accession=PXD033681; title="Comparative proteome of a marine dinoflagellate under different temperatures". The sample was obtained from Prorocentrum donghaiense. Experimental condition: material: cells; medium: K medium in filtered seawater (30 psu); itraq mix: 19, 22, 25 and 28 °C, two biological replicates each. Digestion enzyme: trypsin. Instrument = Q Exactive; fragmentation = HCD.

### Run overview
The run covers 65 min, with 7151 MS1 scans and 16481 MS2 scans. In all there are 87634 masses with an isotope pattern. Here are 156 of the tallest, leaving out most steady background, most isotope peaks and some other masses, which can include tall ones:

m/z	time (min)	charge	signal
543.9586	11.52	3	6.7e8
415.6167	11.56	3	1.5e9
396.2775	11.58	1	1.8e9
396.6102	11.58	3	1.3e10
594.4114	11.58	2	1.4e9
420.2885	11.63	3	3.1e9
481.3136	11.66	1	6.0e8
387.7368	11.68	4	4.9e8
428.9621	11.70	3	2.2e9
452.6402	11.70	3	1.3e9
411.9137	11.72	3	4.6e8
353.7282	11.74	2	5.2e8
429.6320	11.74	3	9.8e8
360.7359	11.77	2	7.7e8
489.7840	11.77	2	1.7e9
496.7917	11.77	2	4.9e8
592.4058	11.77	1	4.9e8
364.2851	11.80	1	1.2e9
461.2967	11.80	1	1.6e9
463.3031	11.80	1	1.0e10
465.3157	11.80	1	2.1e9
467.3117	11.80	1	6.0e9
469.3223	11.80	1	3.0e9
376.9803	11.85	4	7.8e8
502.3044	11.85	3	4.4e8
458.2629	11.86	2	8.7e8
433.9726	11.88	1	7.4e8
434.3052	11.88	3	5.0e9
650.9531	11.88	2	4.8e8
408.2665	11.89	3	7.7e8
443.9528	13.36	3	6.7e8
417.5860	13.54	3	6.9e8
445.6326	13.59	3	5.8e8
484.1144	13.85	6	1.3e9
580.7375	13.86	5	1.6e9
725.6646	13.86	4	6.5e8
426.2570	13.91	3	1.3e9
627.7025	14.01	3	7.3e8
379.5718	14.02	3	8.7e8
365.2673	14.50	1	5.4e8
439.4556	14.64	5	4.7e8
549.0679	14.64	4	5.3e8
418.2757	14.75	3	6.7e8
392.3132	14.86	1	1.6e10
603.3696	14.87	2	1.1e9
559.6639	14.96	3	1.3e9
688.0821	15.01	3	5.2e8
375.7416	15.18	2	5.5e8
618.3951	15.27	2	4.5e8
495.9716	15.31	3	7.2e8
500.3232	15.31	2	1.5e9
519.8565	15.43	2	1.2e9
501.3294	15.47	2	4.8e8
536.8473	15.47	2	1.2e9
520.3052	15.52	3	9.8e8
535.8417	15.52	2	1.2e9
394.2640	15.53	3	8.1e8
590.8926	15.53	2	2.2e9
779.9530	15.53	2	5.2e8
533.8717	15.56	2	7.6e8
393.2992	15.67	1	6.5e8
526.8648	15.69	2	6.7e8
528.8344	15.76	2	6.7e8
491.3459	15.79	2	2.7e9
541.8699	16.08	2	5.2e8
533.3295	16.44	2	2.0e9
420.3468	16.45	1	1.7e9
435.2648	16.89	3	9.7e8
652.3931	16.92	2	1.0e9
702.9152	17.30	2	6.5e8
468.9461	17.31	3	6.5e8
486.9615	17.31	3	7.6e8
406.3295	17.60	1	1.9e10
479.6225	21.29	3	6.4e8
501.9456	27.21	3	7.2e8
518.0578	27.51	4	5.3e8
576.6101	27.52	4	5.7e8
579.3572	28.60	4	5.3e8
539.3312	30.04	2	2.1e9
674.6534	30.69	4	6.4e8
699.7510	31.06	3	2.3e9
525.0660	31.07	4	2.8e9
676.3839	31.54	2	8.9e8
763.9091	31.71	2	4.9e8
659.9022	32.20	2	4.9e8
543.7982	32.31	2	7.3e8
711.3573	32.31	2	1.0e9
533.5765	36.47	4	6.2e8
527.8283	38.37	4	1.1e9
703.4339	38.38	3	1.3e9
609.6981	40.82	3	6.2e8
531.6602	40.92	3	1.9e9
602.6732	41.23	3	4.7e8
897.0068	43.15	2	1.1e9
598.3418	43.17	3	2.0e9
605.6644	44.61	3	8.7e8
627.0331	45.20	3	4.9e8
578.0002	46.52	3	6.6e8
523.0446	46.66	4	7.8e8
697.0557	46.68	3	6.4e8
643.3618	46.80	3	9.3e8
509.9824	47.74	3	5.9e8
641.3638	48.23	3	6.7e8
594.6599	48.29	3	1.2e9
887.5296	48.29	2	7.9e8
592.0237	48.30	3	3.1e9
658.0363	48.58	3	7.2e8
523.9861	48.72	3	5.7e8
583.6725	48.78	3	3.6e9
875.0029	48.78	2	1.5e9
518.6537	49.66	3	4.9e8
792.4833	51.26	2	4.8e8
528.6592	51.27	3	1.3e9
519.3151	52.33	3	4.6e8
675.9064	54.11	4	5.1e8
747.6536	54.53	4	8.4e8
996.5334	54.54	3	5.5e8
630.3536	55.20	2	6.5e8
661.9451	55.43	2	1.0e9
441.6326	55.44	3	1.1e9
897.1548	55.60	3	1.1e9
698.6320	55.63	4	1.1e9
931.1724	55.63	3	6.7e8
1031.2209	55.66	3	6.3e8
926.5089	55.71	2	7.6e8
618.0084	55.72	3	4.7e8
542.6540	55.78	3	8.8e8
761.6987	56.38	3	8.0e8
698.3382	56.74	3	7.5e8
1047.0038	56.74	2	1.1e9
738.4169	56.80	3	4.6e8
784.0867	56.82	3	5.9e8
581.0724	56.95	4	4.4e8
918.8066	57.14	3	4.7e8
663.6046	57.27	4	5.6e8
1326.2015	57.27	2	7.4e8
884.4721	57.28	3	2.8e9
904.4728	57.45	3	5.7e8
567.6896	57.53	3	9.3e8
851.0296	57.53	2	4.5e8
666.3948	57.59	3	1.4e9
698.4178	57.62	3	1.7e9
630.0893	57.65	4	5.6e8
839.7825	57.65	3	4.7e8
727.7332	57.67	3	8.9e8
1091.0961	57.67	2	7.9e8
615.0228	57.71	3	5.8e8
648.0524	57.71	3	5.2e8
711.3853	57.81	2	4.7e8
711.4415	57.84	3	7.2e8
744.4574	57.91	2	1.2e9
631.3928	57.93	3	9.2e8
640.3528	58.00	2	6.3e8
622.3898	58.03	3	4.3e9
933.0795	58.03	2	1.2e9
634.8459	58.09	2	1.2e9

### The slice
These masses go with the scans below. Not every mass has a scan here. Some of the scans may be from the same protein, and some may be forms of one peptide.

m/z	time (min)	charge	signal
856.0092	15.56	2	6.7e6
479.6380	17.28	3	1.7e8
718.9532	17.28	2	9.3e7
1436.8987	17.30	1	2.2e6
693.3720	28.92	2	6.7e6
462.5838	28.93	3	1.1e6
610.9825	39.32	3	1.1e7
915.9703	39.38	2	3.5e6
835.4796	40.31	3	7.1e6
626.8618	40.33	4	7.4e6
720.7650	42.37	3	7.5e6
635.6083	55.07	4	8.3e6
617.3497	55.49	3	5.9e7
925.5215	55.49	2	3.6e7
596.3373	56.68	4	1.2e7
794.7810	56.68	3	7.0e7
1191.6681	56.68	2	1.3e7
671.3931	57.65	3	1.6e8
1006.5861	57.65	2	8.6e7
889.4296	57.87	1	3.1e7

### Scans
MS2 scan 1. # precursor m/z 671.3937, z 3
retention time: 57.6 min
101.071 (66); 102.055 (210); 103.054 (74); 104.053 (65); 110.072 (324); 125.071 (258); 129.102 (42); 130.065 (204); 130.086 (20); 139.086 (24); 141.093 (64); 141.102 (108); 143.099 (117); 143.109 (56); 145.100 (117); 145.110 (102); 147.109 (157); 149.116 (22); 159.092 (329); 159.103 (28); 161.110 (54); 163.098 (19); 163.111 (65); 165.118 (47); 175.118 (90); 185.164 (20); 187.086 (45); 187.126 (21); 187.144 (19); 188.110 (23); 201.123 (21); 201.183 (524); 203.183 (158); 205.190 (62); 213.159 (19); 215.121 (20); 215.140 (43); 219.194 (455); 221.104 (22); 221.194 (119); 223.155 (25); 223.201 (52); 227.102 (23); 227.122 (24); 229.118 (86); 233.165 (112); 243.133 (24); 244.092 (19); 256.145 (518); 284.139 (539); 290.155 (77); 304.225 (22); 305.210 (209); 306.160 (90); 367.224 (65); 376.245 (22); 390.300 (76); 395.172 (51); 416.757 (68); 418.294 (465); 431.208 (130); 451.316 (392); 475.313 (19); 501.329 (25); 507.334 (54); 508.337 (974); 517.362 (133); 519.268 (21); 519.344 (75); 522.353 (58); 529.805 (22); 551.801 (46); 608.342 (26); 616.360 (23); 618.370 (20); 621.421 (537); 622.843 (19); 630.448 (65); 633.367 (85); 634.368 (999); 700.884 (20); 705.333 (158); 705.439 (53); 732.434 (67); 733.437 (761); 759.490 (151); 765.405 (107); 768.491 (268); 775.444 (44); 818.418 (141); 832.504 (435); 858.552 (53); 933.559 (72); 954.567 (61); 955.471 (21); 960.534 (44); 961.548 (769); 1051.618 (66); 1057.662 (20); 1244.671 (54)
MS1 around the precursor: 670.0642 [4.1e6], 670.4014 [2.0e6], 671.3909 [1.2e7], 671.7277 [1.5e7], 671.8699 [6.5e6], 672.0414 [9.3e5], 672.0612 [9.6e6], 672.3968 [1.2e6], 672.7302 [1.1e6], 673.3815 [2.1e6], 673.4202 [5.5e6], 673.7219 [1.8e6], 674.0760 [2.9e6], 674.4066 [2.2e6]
Assignment: (+304.21)-LTDVVEPWFLGK(+304.21)
Probability: 99%
Fragment assignments: imm(E) = 102.055; imm(W) = 159.092; VE-28 internal = 201.123; EP internal = 227.102; VE internal = 229.118; PW-28 internal = 256.145; PW internal = 284.139; intact tag = 305.210; a1 = 390.300; b1 = 418.294; PWF internal = 431.208; y1 = 451.316; b2-18 = 501.329; y2 = 508.337; b2 = 519.344; b3-18 = 616.360; y3 = 621.421; b3 = 634.368; a4 = 705.439; b4 = 733.437; y4 = 768.491; b5 = 832.504; y5 = 954.567; b6 = 961.548; y6 = 1051.618; b8 = 1244.671

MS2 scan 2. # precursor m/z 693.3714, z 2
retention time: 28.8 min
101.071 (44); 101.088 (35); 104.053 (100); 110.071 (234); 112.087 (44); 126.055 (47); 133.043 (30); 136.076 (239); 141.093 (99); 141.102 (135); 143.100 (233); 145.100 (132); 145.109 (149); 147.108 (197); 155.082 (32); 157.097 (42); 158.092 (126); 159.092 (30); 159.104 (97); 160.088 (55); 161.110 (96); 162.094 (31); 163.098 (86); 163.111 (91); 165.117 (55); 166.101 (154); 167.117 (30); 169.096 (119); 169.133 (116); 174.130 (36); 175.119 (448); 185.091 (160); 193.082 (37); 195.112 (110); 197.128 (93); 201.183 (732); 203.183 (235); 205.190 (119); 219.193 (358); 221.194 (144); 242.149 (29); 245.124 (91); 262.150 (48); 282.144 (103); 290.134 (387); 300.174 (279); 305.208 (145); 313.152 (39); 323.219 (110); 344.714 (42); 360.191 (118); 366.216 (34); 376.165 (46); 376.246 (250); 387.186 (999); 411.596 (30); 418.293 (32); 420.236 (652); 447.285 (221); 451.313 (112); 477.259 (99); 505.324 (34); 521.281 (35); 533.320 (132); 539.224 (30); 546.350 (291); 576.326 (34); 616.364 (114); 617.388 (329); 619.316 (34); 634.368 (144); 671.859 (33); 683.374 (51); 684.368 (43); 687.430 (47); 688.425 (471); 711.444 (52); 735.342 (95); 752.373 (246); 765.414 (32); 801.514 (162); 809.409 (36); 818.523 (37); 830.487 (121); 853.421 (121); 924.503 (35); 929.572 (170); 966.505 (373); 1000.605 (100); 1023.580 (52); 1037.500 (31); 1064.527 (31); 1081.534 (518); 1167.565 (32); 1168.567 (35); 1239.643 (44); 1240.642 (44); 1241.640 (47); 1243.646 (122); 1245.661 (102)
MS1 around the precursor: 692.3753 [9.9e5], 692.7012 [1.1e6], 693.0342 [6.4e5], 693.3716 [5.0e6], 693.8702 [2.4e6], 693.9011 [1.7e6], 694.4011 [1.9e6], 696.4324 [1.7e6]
Assignment: (+304.21)-DLTPVYMSR
Probability: 99%
Fragment assignments: imm(M) = 104.053; imm(R-17) = 112.087; imm(Y) = 136.076; y1-17 = 158.092; y1 = 175.119; y2-17 = 245.124; y2 = 262.150; PVY internal = 360.191; y3-17 = 376.165; b1 = 420.236; a2 = 505.324; b2 = 533.320; y4-17 = 539.224; b3-18 = 616.364; b3 = 634.368; p-18^2 = 684.368; y6-17 = 735.342; y6 = 752.373; b5 = 830.487; y7 = 853.421; y8 = 966.505

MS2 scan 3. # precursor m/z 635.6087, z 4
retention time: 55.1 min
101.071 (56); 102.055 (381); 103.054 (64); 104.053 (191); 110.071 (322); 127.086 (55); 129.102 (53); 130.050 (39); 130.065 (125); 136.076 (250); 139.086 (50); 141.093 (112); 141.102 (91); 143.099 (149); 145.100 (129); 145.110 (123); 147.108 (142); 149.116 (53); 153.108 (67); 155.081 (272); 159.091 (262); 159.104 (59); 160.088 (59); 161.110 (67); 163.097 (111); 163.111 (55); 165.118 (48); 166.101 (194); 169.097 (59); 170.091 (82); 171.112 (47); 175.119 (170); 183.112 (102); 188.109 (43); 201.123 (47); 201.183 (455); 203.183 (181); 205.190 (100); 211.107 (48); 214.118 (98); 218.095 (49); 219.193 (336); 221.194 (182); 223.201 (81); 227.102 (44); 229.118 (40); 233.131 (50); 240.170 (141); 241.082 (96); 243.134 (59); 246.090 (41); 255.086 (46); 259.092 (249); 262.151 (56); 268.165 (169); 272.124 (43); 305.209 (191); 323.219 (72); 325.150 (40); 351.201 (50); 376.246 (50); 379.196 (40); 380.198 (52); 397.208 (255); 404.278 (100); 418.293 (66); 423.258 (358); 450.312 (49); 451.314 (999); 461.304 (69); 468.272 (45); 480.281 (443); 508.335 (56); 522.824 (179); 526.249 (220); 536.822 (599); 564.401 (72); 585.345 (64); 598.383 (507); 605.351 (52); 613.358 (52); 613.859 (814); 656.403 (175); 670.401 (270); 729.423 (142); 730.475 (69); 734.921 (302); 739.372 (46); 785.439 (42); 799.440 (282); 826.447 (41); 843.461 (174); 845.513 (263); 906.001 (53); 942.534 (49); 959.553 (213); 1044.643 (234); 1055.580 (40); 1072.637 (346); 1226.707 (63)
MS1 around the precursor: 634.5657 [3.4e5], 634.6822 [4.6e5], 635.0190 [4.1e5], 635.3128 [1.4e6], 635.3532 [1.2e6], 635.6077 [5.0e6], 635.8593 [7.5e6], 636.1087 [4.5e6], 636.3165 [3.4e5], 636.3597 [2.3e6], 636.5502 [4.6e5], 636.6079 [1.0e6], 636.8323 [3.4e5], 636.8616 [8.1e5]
Assignment: (+304.21)-RLGVN(+0.98)NIPGIEEVNMFK(+304.21)
Probability: 95%
Fragment assignments: imm(E) = 102.055; imm(M) = 104.053; PG-28 internal = 127.086; PG internal = 155.081; LG internal = 171.112; EV-28 internal = 201.123; EV-18 internal = 211.107; VN internal = 214.118; NM-28 internal = 218.095; EV internal = 229.118; EE-18 internal = 241.082; IE internal = 243.134; NM internal = 246.090; EE internal = 259.092; IPG internal = 268.165; GVN(+0.98) internal = 272.124; intact tag = 305.209; PGIE internal = 397.208; b5^2 = 423.258; y1 = 451.314; b6^2 = 480.281; PGIEE internal = 526.249; b7^2 = 536.822; b8^2 = 585.345; y2 = 598.383; b9-17^2 = 605.351; b9^2 = 613.859; b10^2 = 670.401; y3 = 729.423; b11^2 = 734.921; b12^2 = 799.440; y4-17 = 826.447; y4 = 843.461; b5 = 845.513; b14^2 = 906.001; y5 = 942.534; b6 = 959.553; a7 = 1044.643; b7 = 1072.637; b9 = 1226.707

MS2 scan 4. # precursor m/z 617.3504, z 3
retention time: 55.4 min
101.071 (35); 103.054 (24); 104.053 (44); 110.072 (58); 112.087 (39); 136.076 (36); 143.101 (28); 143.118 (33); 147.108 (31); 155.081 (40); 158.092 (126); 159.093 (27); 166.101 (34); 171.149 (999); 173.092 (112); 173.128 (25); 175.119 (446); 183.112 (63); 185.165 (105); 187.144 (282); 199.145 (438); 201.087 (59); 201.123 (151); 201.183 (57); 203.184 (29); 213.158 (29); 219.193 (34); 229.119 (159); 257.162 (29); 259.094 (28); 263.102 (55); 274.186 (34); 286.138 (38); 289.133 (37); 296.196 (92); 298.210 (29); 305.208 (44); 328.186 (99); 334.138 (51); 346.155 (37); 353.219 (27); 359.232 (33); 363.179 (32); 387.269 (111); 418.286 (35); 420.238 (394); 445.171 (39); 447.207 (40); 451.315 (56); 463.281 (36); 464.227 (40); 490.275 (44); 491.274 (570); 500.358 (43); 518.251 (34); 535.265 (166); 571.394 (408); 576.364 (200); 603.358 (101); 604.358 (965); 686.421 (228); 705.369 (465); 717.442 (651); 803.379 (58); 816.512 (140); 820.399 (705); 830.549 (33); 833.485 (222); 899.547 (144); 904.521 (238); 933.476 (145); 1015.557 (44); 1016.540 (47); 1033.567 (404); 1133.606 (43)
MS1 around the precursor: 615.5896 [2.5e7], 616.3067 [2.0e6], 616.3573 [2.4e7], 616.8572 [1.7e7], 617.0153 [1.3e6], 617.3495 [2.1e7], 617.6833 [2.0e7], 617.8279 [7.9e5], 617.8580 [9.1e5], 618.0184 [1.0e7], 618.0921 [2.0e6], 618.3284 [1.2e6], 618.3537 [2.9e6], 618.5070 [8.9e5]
Assignment: (+304.21)-DALLVTIN(+0.98)GIATGMR
Probability: 99%
Fragment assignments: imm(M) = 104.053; imm(R-17) = 112.087; AT-18 internal = 155.081; y1-17 = 158.092; AT internal = 173.092; VT-28 internal = 173.128; y1 = 175.119; VT-18 internal = 183.112; LV-28 internal = 185.165; VT internal = 201.123; LV internal = 213.158; IN(+0.98) internal = 229.119; IN(+0.98)G internal = 286.138; y2-17 = 289.133; ALL internal = 298.210; y3-17 = 346.155; y3 = 363.179; b1 = 420.238; a2 = 463.281; y4 = 464.227; b2 = 491.274; y5 = 535.265; a3 = 576.364; b3 = 604.358; y7 = 705.369; b4 = 717.442; b5 = 816.512; y8 = 820.399; b6-18 = 899.547; y9 = 933.476; y11 = 1133.606

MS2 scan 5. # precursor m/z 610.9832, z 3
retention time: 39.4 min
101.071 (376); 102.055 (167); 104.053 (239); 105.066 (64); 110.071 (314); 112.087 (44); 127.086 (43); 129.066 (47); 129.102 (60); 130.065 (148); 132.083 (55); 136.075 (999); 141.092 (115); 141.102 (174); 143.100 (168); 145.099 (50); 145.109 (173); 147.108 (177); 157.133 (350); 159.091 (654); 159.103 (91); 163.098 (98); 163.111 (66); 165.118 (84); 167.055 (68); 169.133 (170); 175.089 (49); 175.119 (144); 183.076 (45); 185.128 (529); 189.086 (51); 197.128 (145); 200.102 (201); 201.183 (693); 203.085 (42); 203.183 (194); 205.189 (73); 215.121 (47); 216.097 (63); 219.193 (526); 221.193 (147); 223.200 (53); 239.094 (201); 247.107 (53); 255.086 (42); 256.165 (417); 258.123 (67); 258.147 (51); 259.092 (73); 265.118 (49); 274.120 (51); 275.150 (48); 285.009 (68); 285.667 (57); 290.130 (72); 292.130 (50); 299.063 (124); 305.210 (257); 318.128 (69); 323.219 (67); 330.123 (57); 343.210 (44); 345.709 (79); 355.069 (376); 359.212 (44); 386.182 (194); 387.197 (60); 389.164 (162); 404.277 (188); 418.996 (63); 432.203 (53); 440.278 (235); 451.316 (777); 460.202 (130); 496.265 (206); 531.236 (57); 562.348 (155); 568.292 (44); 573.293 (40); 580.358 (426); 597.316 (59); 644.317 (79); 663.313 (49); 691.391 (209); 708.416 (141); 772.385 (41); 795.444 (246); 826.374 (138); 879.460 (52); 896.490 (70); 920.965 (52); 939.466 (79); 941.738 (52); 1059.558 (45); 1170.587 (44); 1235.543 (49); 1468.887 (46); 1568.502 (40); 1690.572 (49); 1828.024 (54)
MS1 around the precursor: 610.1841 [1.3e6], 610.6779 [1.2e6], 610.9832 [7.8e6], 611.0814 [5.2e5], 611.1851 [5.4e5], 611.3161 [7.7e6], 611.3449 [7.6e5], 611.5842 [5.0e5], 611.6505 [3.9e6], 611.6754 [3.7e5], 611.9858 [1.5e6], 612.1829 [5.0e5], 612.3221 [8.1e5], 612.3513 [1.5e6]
Assignment: IAAMWAQYTSQEK(+304.21)
Probability: 99%
Fragment assignments: imm(Q) = 101.071; imm(E) = 102.055; imm(M) = 104.053; imm(Y) = 136.075; a2 = 157.133; imm(W) = 159.091; b2 = 185.128; b3 = 256.165; AAM internal = 274.120; intact tag = 305.210; y3-18^2 = 345.709; WAQ internal = 386.182; AMW internal = 389.164; y1 = 451.316; AAMW internal = 460.202; y2-18 = 562.348; b5 = 573.293; y2 = 580.358; b6 = 644.317; y3-17 = 691.391; y3 = 708.416; b7 = 772.385; y4 = 795.444; y5-17 = 879.460; y5 = 896.490; y6 = 1059.558; y7-17 = 1170.587

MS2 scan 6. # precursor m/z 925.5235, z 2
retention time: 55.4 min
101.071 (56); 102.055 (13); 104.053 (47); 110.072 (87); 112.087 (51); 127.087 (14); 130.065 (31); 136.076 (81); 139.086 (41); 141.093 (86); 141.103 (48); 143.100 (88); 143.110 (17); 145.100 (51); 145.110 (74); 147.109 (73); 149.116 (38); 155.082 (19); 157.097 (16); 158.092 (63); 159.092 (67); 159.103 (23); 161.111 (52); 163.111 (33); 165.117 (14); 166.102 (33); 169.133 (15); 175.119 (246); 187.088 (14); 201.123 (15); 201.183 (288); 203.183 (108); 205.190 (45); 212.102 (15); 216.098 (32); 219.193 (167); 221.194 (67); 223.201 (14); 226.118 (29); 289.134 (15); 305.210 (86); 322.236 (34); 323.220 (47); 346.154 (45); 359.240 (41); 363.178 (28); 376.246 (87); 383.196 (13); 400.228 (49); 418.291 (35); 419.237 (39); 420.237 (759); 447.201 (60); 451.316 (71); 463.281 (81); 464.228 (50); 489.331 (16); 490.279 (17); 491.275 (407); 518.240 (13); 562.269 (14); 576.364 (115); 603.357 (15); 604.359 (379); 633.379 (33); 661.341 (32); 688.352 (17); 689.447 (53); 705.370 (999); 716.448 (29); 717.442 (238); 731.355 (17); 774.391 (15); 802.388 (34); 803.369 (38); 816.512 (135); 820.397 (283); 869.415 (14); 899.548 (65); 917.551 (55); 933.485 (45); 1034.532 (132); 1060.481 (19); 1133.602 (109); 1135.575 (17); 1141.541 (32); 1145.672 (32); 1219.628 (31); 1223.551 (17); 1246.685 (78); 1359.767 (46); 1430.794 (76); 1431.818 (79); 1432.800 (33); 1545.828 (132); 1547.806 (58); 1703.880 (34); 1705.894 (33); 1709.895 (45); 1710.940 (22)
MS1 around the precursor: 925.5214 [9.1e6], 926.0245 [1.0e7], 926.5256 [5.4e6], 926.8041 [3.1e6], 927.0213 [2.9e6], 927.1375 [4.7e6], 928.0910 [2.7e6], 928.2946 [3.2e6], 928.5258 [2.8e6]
Same neutral mass as scan 4, in a different charge state and at about the same time. Recurring here: that scan's b5, y1, y3, y4, y7, y8, y9 and y11.
Assignment: (+304.21)-DALLVTIN(+0.98)GIATGMR
Probability: 99%
Fragment assignments: imm(M) = 104.053; imm(R-17) = 112.087; y1-17 = 158.092; y1 = 175.119; VT internal = 201.123; y2-17 = 289.134; intact tag = 305.210; y3-17 = 346.154; y3 = 363.178; b1 = 420.237; y4-17 = 447.201; a2 = 463.281; y4 = 464.228; b2 = 491.275; y5-17 = 518.240; a3 = 576.364; b3 = 604.359; y7-17 = 688.352; a4 = 689.447; y7 = 705.370; b4 = 717.442; y8-18 = 802.388; y8-17 = 803.369; b5 = 816.512; y8 = 820.397; b6-18 = 899.548; b6 = 917.551; y9 = 933.485; y10 = 1034.532; y11 = 1133.602; b8 = 1145.672; y12 = 1246.685; y13 = 1359.767; y14 = 1430.794

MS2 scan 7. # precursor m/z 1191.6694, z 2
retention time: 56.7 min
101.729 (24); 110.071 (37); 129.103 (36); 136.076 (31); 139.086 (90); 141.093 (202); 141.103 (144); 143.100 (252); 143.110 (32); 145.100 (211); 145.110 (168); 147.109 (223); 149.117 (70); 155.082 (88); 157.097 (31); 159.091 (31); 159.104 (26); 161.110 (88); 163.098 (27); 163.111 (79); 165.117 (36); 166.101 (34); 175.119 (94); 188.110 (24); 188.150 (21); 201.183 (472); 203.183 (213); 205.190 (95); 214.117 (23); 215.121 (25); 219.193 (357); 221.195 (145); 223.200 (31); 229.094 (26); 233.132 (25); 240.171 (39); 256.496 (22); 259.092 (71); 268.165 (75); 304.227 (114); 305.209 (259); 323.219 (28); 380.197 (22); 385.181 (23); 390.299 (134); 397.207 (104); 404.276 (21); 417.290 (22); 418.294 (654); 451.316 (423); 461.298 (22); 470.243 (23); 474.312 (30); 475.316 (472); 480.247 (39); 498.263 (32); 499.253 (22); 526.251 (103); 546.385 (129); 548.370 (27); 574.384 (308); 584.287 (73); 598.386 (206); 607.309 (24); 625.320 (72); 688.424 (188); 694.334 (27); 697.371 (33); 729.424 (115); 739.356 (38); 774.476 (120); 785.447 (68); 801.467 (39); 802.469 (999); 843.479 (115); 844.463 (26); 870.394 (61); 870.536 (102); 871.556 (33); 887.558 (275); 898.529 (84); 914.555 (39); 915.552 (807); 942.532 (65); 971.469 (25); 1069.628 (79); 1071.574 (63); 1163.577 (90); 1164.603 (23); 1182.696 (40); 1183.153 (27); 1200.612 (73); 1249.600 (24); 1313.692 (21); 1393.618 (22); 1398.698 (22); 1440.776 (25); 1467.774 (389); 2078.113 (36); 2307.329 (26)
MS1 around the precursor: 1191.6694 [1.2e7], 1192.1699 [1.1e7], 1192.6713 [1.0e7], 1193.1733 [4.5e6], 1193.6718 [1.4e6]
Relative to scan 3, this peptide measures about 157.08 Da lighter. Shared peaks include scan 3's y1, y2, y3 and y5. Shifted by that mass: that scan's b5 to 688.424 (b4 here), b6 to 802.469 (b5 here), b7 to 915.552 (b6 here), b9 to 1069.628 (b8 here).
Assignment: (+304.21)-LGVNNIPGIEEVNMFK(+304.21)
Probability: 99%
Fragment assignments: GV-28 internal = 129.103; PG internal = 155.082; GV internal = 157.097; VN internal = 214.117; NN internal = 229.094; EE internal = 259.092; IPG internal = 268.165; intact tag = 305.209; GVNN internal = 385.181; a1 = 390.299; PGIE internal = 397.207; b1 = 418.294; y1 = 451.316; b2 = 475.316; PGIEE internal = 526.251; a3 = 546.385; b3 = 574.384; y2 = 598.386; PGIEEV internal = 625.320; b4 = 688.424; y3 = 729.424; a5 = 774.476; b5-17 = 785.447; b5 = 802.469; a6 = 887.558; b6-17 = 898.529; b6 = 915.552; y5 = 942.532; b8 = 1069.628; y6 = 1071.574; b9 = 1182.696; p-17^2 = 1183.153; y7 = 1200.612; y8 = 1313.692; y10 = 1467.774

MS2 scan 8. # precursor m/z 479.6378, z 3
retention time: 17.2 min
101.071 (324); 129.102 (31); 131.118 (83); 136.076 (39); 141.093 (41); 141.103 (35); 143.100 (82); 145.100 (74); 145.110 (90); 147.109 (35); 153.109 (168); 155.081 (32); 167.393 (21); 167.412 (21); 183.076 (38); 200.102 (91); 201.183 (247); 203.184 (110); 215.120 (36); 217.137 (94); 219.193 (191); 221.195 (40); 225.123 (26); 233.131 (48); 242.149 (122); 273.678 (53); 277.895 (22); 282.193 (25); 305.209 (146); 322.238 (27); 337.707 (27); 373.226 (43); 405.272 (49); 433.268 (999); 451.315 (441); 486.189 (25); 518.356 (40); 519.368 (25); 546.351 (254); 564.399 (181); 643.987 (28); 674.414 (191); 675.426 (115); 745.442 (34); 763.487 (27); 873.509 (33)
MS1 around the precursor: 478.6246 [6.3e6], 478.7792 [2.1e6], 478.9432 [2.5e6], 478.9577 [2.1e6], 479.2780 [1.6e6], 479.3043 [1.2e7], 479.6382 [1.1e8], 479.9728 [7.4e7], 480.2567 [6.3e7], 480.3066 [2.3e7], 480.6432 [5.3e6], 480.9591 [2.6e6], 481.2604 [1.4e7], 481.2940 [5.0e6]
Assignment: (+304.21)-QLQAQLK(+304.21)
Probability: 99%
Fragment assignments: imm(Q) = 101.071; QA internal = 200.102; LQ internal = 242.149; intact tag = 305.209; a1 = 405.272; b1 = 433.268; y1 = 451.315; a2 = 518.356; b2 = 546.351; y2 = 564.399; b3 = 674.414; y3-17 = 675.426; b4 = 745.442; y4 = 763.487; b5 = 873.509

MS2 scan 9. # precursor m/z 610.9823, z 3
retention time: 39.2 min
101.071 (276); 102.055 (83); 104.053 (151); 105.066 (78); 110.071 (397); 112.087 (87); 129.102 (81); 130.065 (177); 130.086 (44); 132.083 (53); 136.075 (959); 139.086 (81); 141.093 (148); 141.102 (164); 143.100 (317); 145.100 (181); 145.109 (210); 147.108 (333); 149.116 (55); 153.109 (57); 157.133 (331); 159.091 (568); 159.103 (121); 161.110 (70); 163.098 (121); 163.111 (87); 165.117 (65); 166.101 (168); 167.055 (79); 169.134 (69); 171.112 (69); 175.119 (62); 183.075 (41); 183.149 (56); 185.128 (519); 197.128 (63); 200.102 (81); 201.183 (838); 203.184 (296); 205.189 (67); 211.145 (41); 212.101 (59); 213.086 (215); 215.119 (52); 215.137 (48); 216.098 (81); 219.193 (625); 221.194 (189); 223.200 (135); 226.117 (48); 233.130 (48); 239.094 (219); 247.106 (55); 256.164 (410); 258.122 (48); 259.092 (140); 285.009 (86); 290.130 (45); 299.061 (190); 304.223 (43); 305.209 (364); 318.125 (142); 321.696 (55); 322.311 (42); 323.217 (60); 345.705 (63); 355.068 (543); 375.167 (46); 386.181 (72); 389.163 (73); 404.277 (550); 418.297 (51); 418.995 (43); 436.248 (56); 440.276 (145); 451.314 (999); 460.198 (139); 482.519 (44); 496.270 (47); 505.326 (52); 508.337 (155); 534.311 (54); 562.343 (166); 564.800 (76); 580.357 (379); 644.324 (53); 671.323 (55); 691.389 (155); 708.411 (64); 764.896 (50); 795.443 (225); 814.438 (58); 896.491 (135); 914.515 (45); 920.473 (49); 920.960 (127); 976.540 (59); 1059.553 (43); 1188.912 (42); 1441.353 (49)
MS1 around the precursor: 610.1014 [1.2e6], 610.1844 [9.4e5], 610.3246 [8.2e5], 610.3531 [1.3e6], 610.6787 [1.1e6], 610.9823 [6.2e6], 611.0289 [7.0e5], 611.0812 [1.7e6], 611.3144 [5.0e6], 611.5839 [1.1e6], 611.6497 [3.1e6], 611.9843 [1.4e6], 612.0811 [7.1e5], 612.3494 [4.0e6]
Same precursor as scan 5 and at about the same time. Shared peaks include that scan's b3, b6, y1, y2, y3, y4, y5 and y6.
Assignment: IAAMWAQYTSQEK(+304.21)
Probability: 99%
Fragment assignments: imm(Q) = 101.071; imm(E) = 102.055; imm(M) = 104.053; imm(Y) = 136.075; a2 = 157.133; imm(W) = 159.091; b2 = 185.128; b3 = 256.164; intact tag = 305.209; y3-18^2 = 345.705; WAQ internal = 386.181; AMW internal = 389.163; y1 = 451.314; AAMW internal = 460.198; y2-18 = 562.343; y2 = 580.357; b6 = 644.324; y3-17 = 691.389; y3 = 708.411; y4 = 795.443; y5 = 896.491; y6 = 1059.553

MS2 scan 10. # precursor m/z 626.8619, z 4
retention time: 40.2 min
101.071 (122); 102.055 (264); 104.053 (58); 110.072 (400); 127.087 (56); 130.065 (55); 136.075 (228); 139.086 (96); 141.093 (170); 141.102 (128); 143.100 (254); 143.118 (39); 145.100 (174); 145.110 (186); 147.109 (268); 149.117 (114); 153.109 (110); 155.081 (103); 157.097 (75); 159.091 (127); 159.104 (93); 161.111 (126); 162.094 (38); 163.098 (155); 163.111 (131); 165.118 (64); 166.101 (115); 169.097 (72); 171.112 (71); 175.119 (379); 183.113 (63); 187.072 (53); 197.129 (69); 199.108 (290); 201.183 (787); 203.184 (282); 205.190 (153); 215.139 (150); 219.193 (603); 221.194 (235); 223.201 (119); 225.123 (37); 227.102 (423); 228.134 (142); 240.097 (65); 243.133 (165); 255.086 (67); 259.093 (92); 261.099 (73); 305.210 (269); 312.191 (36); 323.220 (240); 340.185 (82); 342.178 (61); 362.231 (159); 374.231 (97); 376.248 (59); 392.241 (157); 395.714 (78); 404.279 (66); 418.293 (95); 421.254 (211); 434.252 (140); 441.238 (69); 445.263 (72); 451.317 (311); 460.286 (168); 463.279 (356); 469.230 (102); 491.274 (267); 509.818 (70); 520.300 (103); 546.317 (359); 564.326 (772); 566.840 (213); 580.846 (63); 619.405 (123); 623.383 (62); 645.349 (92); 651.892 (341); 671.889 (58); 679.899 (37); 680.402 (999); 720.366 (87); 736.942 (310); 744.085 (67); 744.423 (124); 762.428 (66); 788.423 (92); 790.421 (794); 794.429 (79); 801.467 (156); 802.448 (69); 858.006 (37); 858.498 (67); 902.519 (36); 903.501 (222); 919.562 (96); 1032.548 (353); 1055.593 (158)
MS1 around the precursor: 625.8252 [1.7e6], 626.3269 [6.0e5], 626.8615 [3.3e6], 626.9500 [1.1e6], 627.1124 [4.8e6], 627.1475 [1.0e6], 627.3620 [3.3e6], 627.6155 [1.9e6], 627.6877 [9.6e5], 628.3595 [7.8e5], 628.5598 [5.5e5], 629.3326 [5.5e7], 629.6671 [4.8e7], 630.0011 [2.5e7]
Assignment: (+304.21)-SATPELELGGLNVGSRPAK(+304.21)
Probability: 99%
Fragment assignments: imm(E) = 102.055; LGG internal = 228.134; intact tag = 305.210; PEL internal = 340.185; GGLN internal = 342.178; b1 = 392.241; b2-18 = 445.263; y1 = 451.317; y6^2 = 460.286; b2 = 463.279; PELE internal = 469.230; y7^2 = 509.818; b3-18 = 546.317; b3 = 564.326; y8^2 = 566.840; y3 = 619.405; y9^2 = 623.383; y10^2 = 651.892; y11-17^2 = 671.889; y11^2 = 680.402; y12^2 = 736.942; a5 = 762.428; b5 = 790.421; y13^2 = 801.467; y14^2 = 858.006; b6 = 903.501; y6 = 919.562; b7 = 1032.548

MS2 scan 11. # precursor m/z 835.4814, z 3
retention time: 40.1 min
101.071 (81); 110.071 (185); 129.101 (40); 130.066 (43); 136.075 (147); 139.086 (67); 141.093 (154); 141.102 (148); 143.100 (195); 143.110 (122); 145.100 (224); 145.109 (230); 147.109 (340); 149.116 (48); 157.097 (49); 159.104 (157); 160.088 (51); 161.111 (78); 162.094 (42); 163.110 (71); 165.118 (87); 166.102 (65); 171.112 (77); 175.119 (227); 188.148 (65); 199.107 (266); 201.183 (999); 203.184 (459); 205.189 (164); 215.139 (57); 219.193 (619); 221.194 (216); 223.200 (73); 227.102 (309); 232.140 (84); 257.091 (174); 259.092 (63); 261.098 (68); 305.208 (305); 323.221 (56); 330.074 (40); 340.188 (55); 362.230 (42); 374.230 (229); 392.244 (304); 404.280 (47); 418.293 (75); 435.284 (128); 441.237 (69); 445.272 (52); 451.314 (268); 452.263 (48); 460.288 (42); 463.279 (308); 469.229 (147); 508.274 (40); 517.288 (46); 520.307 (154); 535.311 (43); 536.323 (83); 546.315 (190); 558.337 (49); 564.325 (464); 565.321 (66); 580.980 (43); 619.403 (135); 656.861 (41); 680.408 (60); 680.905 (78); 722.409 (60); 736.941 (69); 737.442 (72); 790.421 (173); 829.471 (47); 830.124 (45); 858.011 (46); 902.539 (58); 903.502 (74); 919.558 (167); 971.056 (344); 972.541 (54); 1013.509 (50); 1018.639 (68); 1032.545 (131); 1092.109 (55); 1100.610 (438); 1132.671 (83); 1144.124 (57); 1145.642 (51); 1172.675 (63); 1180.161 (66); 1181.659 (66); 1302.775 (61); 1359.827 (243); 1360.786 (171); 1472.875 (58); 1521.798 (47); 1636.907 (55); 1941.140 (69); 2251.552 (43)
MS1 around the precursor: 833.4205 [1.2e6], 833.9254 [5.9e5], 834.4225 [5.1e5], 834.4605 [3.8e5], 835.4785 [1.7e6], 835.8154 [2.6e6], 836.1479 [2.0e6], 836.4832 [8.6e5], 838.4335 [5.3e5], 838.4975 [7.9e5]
Same neutral mass as scan 10, in a different charge state and at about the same time. Recurring here: scan 10's b7, y1, y3, y6, y6^2, y11^2, y12^2 and y14^2.
Assignment: (+304.21)-SATPELELGGLNVGSRPAK(+304.21)
Probability: 99%
Fragment assignments: PEL internal = 340.188; b1 = 392.244; a2 = 435.284; b2-18 = 445.272; y1 = 451.314; y6^2 = 460.288; b2 = 463.279; PELE internal = 469.229; b3-18 = 546.315; y8-17^2 = 558.337; b3 = 564.325; y3 = 619.403; y11^2 = 680.408; y11^2 isotope = 680.905; y12^2 = 736.941; y12^2 isotope = 737.442; b5 = 790.421; p-18^3 = 829.471; y14^2 = 858.011; y6-17 = 902.539; b6 = 903.502; y6 = 919.558; y16^2 = 971.056; y7 = 1018.639; b7 = 1032.545; y8 = 1132.671; b8 = 1145.642; y10 = 1302.775; y11 = 1359.827; y12 = 1472.875; y16 = 1941.140

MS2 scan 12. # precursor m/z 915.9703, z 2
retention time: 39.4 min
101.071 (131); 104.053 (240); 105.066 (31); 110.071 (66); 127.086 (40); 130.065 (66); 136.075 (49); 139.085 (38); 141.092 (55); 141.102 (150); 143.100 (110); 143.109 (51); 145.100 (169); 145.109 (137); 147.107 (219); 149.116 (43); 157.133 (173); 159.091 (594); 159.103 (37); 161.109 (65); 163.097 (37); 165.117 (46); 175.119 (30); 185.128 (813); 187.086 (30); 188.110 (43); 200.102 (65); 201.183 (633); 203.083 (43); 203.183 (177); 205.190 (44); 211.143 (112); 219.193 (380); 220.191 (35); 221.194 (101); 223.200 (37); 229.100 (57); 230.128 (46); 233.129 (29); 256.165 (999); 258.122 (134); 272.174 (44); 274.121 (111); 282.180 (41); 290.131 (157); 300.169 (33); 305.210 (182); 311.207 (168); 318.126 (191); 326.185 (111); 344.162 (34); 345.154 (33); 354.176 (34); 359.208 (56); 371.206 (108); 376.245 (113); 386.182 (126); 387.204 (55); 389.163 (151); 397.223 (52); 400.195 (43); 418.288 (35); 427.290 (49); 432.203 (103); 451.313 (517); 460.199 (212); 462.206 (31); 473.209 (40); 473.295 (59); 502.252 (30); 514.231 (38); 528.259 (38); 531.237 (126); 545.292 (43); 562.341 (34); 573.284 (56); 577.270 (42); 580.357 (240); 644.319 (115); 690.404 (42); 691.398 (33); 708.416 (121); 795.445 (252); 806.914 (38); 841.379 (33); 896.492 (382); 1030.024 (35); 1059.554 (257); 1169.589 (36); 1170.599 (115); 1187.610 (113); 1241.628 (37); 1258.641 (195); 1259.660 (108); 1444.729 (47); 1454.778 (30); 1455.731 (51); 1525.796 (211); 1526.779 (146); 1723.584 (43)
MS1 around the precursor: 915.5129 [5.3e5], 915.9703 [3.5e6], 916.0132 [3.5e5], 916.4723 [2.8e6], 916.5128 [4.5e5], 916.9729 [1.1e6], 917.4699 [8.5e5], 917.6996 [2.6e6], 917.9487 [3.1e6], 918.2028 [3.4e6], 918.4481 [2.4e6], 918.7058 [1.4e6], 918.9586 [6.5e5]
Same neutral mass as scan 9, at another charge and at about the same time. The peaks in common include that scan's b3, b6, y1, y2, y3, y4, y5 and y6.
Assignment: IAAMWAQYTSQEK(+304.21)
Probability: 99%
Fragment assignments: imm(Q) = 101.071; imm(M) = 104.053; imm(Y) = 136.075; a2 = 157.133; imm(W) = 159.091; b2 = 185.128; AQ internal = 200.102; AM internal = 203.083; WA-28 internal = 230.128; b3 = 256.165; WA internal = 258.122; AAM internal = 274.121; MW-28 internal = 290.131; intact tag = 305.210; MW internal = 318.126; a4 = 359.208; WAQ internal = 386.182; b4 = 387.204; AMW internal = 389.163; y1 = 451.313; AAMW internal = 460.199; y2-18 = 562.341; b5 = 573.284; y2 = 580.357; b6 = 644.319; y3-18 = 690.404; y3-17 = 691.398; y3 = 708.416; y4 = 795.445; y5 = 896.492; y6 = 1059.554; y7-18 = 1169.589; y7-17 = 1170.599; y7 = 1187.610; y8-17 = 1241.628; y8 = 1258.641; y9 = 1444.729

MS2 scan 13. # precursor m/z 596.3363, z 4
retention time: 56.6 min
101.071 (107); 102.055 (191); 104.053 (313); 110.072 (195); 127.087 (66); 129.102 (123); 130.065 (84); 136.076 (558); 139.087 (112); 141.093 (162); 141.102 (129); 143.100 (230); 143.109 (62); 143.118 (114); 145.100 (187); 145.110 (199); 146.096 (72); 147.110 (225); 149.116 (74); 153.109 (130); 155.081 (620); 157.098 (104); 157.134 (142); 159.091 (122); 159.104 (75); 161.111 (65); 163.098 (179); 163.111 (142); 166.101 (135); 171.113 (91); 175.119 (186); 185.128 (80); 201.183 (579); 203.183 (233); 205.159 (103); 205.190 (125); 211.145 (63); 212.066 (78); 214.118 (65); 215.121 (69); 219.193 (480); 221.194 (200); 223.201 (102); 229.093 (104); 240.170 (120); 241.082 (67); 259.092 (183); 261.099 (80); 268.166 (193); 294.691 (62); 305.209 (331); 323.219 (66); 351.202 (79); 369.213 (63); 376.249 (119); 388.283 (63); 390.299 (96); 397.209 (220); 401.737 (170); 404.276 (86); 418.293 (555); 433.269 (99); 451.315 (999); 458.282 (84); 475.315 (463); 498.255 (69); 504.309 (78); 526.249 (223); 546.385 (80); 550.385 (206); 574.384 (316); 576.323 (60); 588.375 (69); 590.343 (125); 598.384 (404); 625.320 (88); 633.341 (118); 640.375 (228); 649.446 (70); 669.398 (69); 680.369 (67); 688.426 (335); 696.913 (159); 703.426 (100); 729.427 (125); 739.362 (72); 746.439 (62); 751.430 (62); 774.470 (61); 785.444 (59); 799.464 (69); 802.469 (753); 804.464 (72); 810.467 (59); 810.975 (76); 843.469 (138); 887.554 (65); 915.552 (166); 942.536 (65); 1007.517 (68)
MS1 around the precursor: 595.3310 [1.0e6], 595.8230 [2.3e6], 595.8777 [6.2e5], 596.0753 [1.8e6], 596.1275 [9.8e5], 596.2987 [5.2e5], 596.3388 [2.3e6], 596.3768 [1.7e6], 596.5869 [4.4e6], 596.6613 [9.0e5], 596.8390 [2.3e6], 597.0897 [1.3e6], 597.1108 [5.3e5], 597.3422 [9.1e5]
The same neutral mass as scan 7, at another charge and at about the same time. Recurring here: that scan's b3, b4, b5, b6, y1, y2, y3 and y5.
Assignment: (+304.21)-LGVNNIPGIEEVNMFK(+304.21)
Probability: 99%
Fragment assignments: imm(E) = 102.055; imm(M) = 104.053; IPG internal = 268.166; intact tag = 305.209; a1 = 390.299; PGIE internal = 397.209; b1 = 418.293; y1 = 451.315; b2 = 475.315; PGIEE internal = 526.249; a3 = 546.385; b3 = 574.384; y2 = 598.384; PGIEEV internal = 625.320; b4 = 688.426; y3 = 729.427; a5 = 774.470; b5-17 = 785.444; b5 = 802.469; y4 = 843.469; a6 = 887.554; b6 = 915.552; y5 = 942.536

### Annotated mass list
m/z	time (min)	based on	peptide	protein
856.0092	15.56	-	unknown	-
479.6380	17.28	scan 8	(+304.21)-QLQAQLK(+304.21)	Nascent polypeptide-associated complex subunit beta (A0ABN9XA52)
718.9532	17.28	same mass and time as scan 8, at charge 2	(+304.21)-QLQAQLK(+304.21)	Nascent polypeptide-associated complex subunit beta (A0ABN9XA52)
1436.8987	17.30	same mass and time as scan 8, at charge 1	(+304.21)-QLQAQLK(+304.21)	Nascent polypeptide-associated complex subunit beta (A0ABN9XA52)
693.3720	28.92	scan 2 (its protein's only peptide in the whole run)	(+304.21)-DLTPVYMSR	Uncharacterized protein (A0ABN9PJP3) (rests on one peptide)
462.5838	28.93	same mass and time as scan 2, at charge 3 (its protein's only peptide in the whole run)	(+304.21)-DLTPVYMSR	Uncharacterized protein (A0ABN9PJP3) (rests on one peptide)
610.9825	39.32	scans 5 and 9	IAAMWAQYTSQEK(+304.21)	phosphoenolpyruvate carboxylase (A0ABN9VP32)
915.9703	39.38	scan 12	IAAMWAQYTSQEK(+304.21)	phosphoenolpyruvate carboxylase (A0ABN9VP32)
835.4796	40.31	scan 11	(+304.21)-SATPELELGGLNVGSRPAK(+304.21)	phosphoenolpyruvate carboxylase (A0ABN9VP32)
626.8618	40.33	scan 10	(+304.21)-SATPELELGGLNVGSRPAK(+304.21)	phosphoenolpyruvate carboxylase (A0ABN9VP32)
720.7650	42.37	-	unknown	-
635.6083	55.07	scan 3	(+304.21)-RLGVN(+0.98)NIPGIEEVNMFK(+304.21)	Nascent polypeptide-associated complex subunit beta (A0ABN9XA52)
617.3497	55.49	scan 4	(+304.21)-DALLVTIN(+0.98)GIATGMR	phosphoenolpyruvate carboxylase (A0ABN9VP32)
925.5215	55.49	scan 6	(+304.21)-DALLVTIN(+0.98)GIATGMR	phosphoenolpyruvate carboxylase (A0ABN9VP32)
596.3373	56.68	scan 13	(+304.21)-LGVNNIPGIEEVNMFK(+304.21)	Nascent polypeptide-associated complex subunit beta (A0ABN9XA52)
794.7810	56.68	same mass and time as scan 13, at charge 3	(+304.21)-LGVNNIPGIEEVNMFK(+304.21)	Nascent polypeptide-associated complex subunit beta (A0ABN9XA52)
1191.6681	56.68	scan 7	(+304.21)-LGVNNIPGIEEVNMFK(+304.21)	Nascent polypeptide-associated complex subunit beta (A0ABN9XA52)
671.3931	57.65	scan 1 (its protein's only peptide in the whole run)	(+304.21)-LTDVVEPWFLGK(+304.21)	Gfo/Idh/MocA-like oxidoreductase N-terminal domain-containing protein (A0ABN9VL59) (rests on one peptide)
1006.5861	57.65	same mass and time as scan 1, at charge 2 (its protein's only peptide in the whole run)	(+304.21)-LTDVVEPWFLGK(+304.21)	Gfo/Idh/MocA-like oxidoreductase N-terminal domain-containing protein (A0ABN9VL59) (rests on one peptide)
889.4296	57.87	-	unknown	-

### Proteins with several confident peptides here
- Scans 3, 7, 8 and 13: 3 peptides of Nascent polypeptide-associated complex subunit beta (PCOR1329_LOCUS74879, A0ABN9XA52, Prorocentrum cordatum). These scans cover residues 57-80 of its 170 residues.
- Scans 4, 5, 6, 9, 10, 11 and 12: 3 peptides of phosphoenolpyruvate carboxylase (PCOR1329_LOCUS59042, A0ABN9VP32, Prorocentrum cordatum). These scans cover residues 640-652, 774-792 and 964-978 of its 981 residues.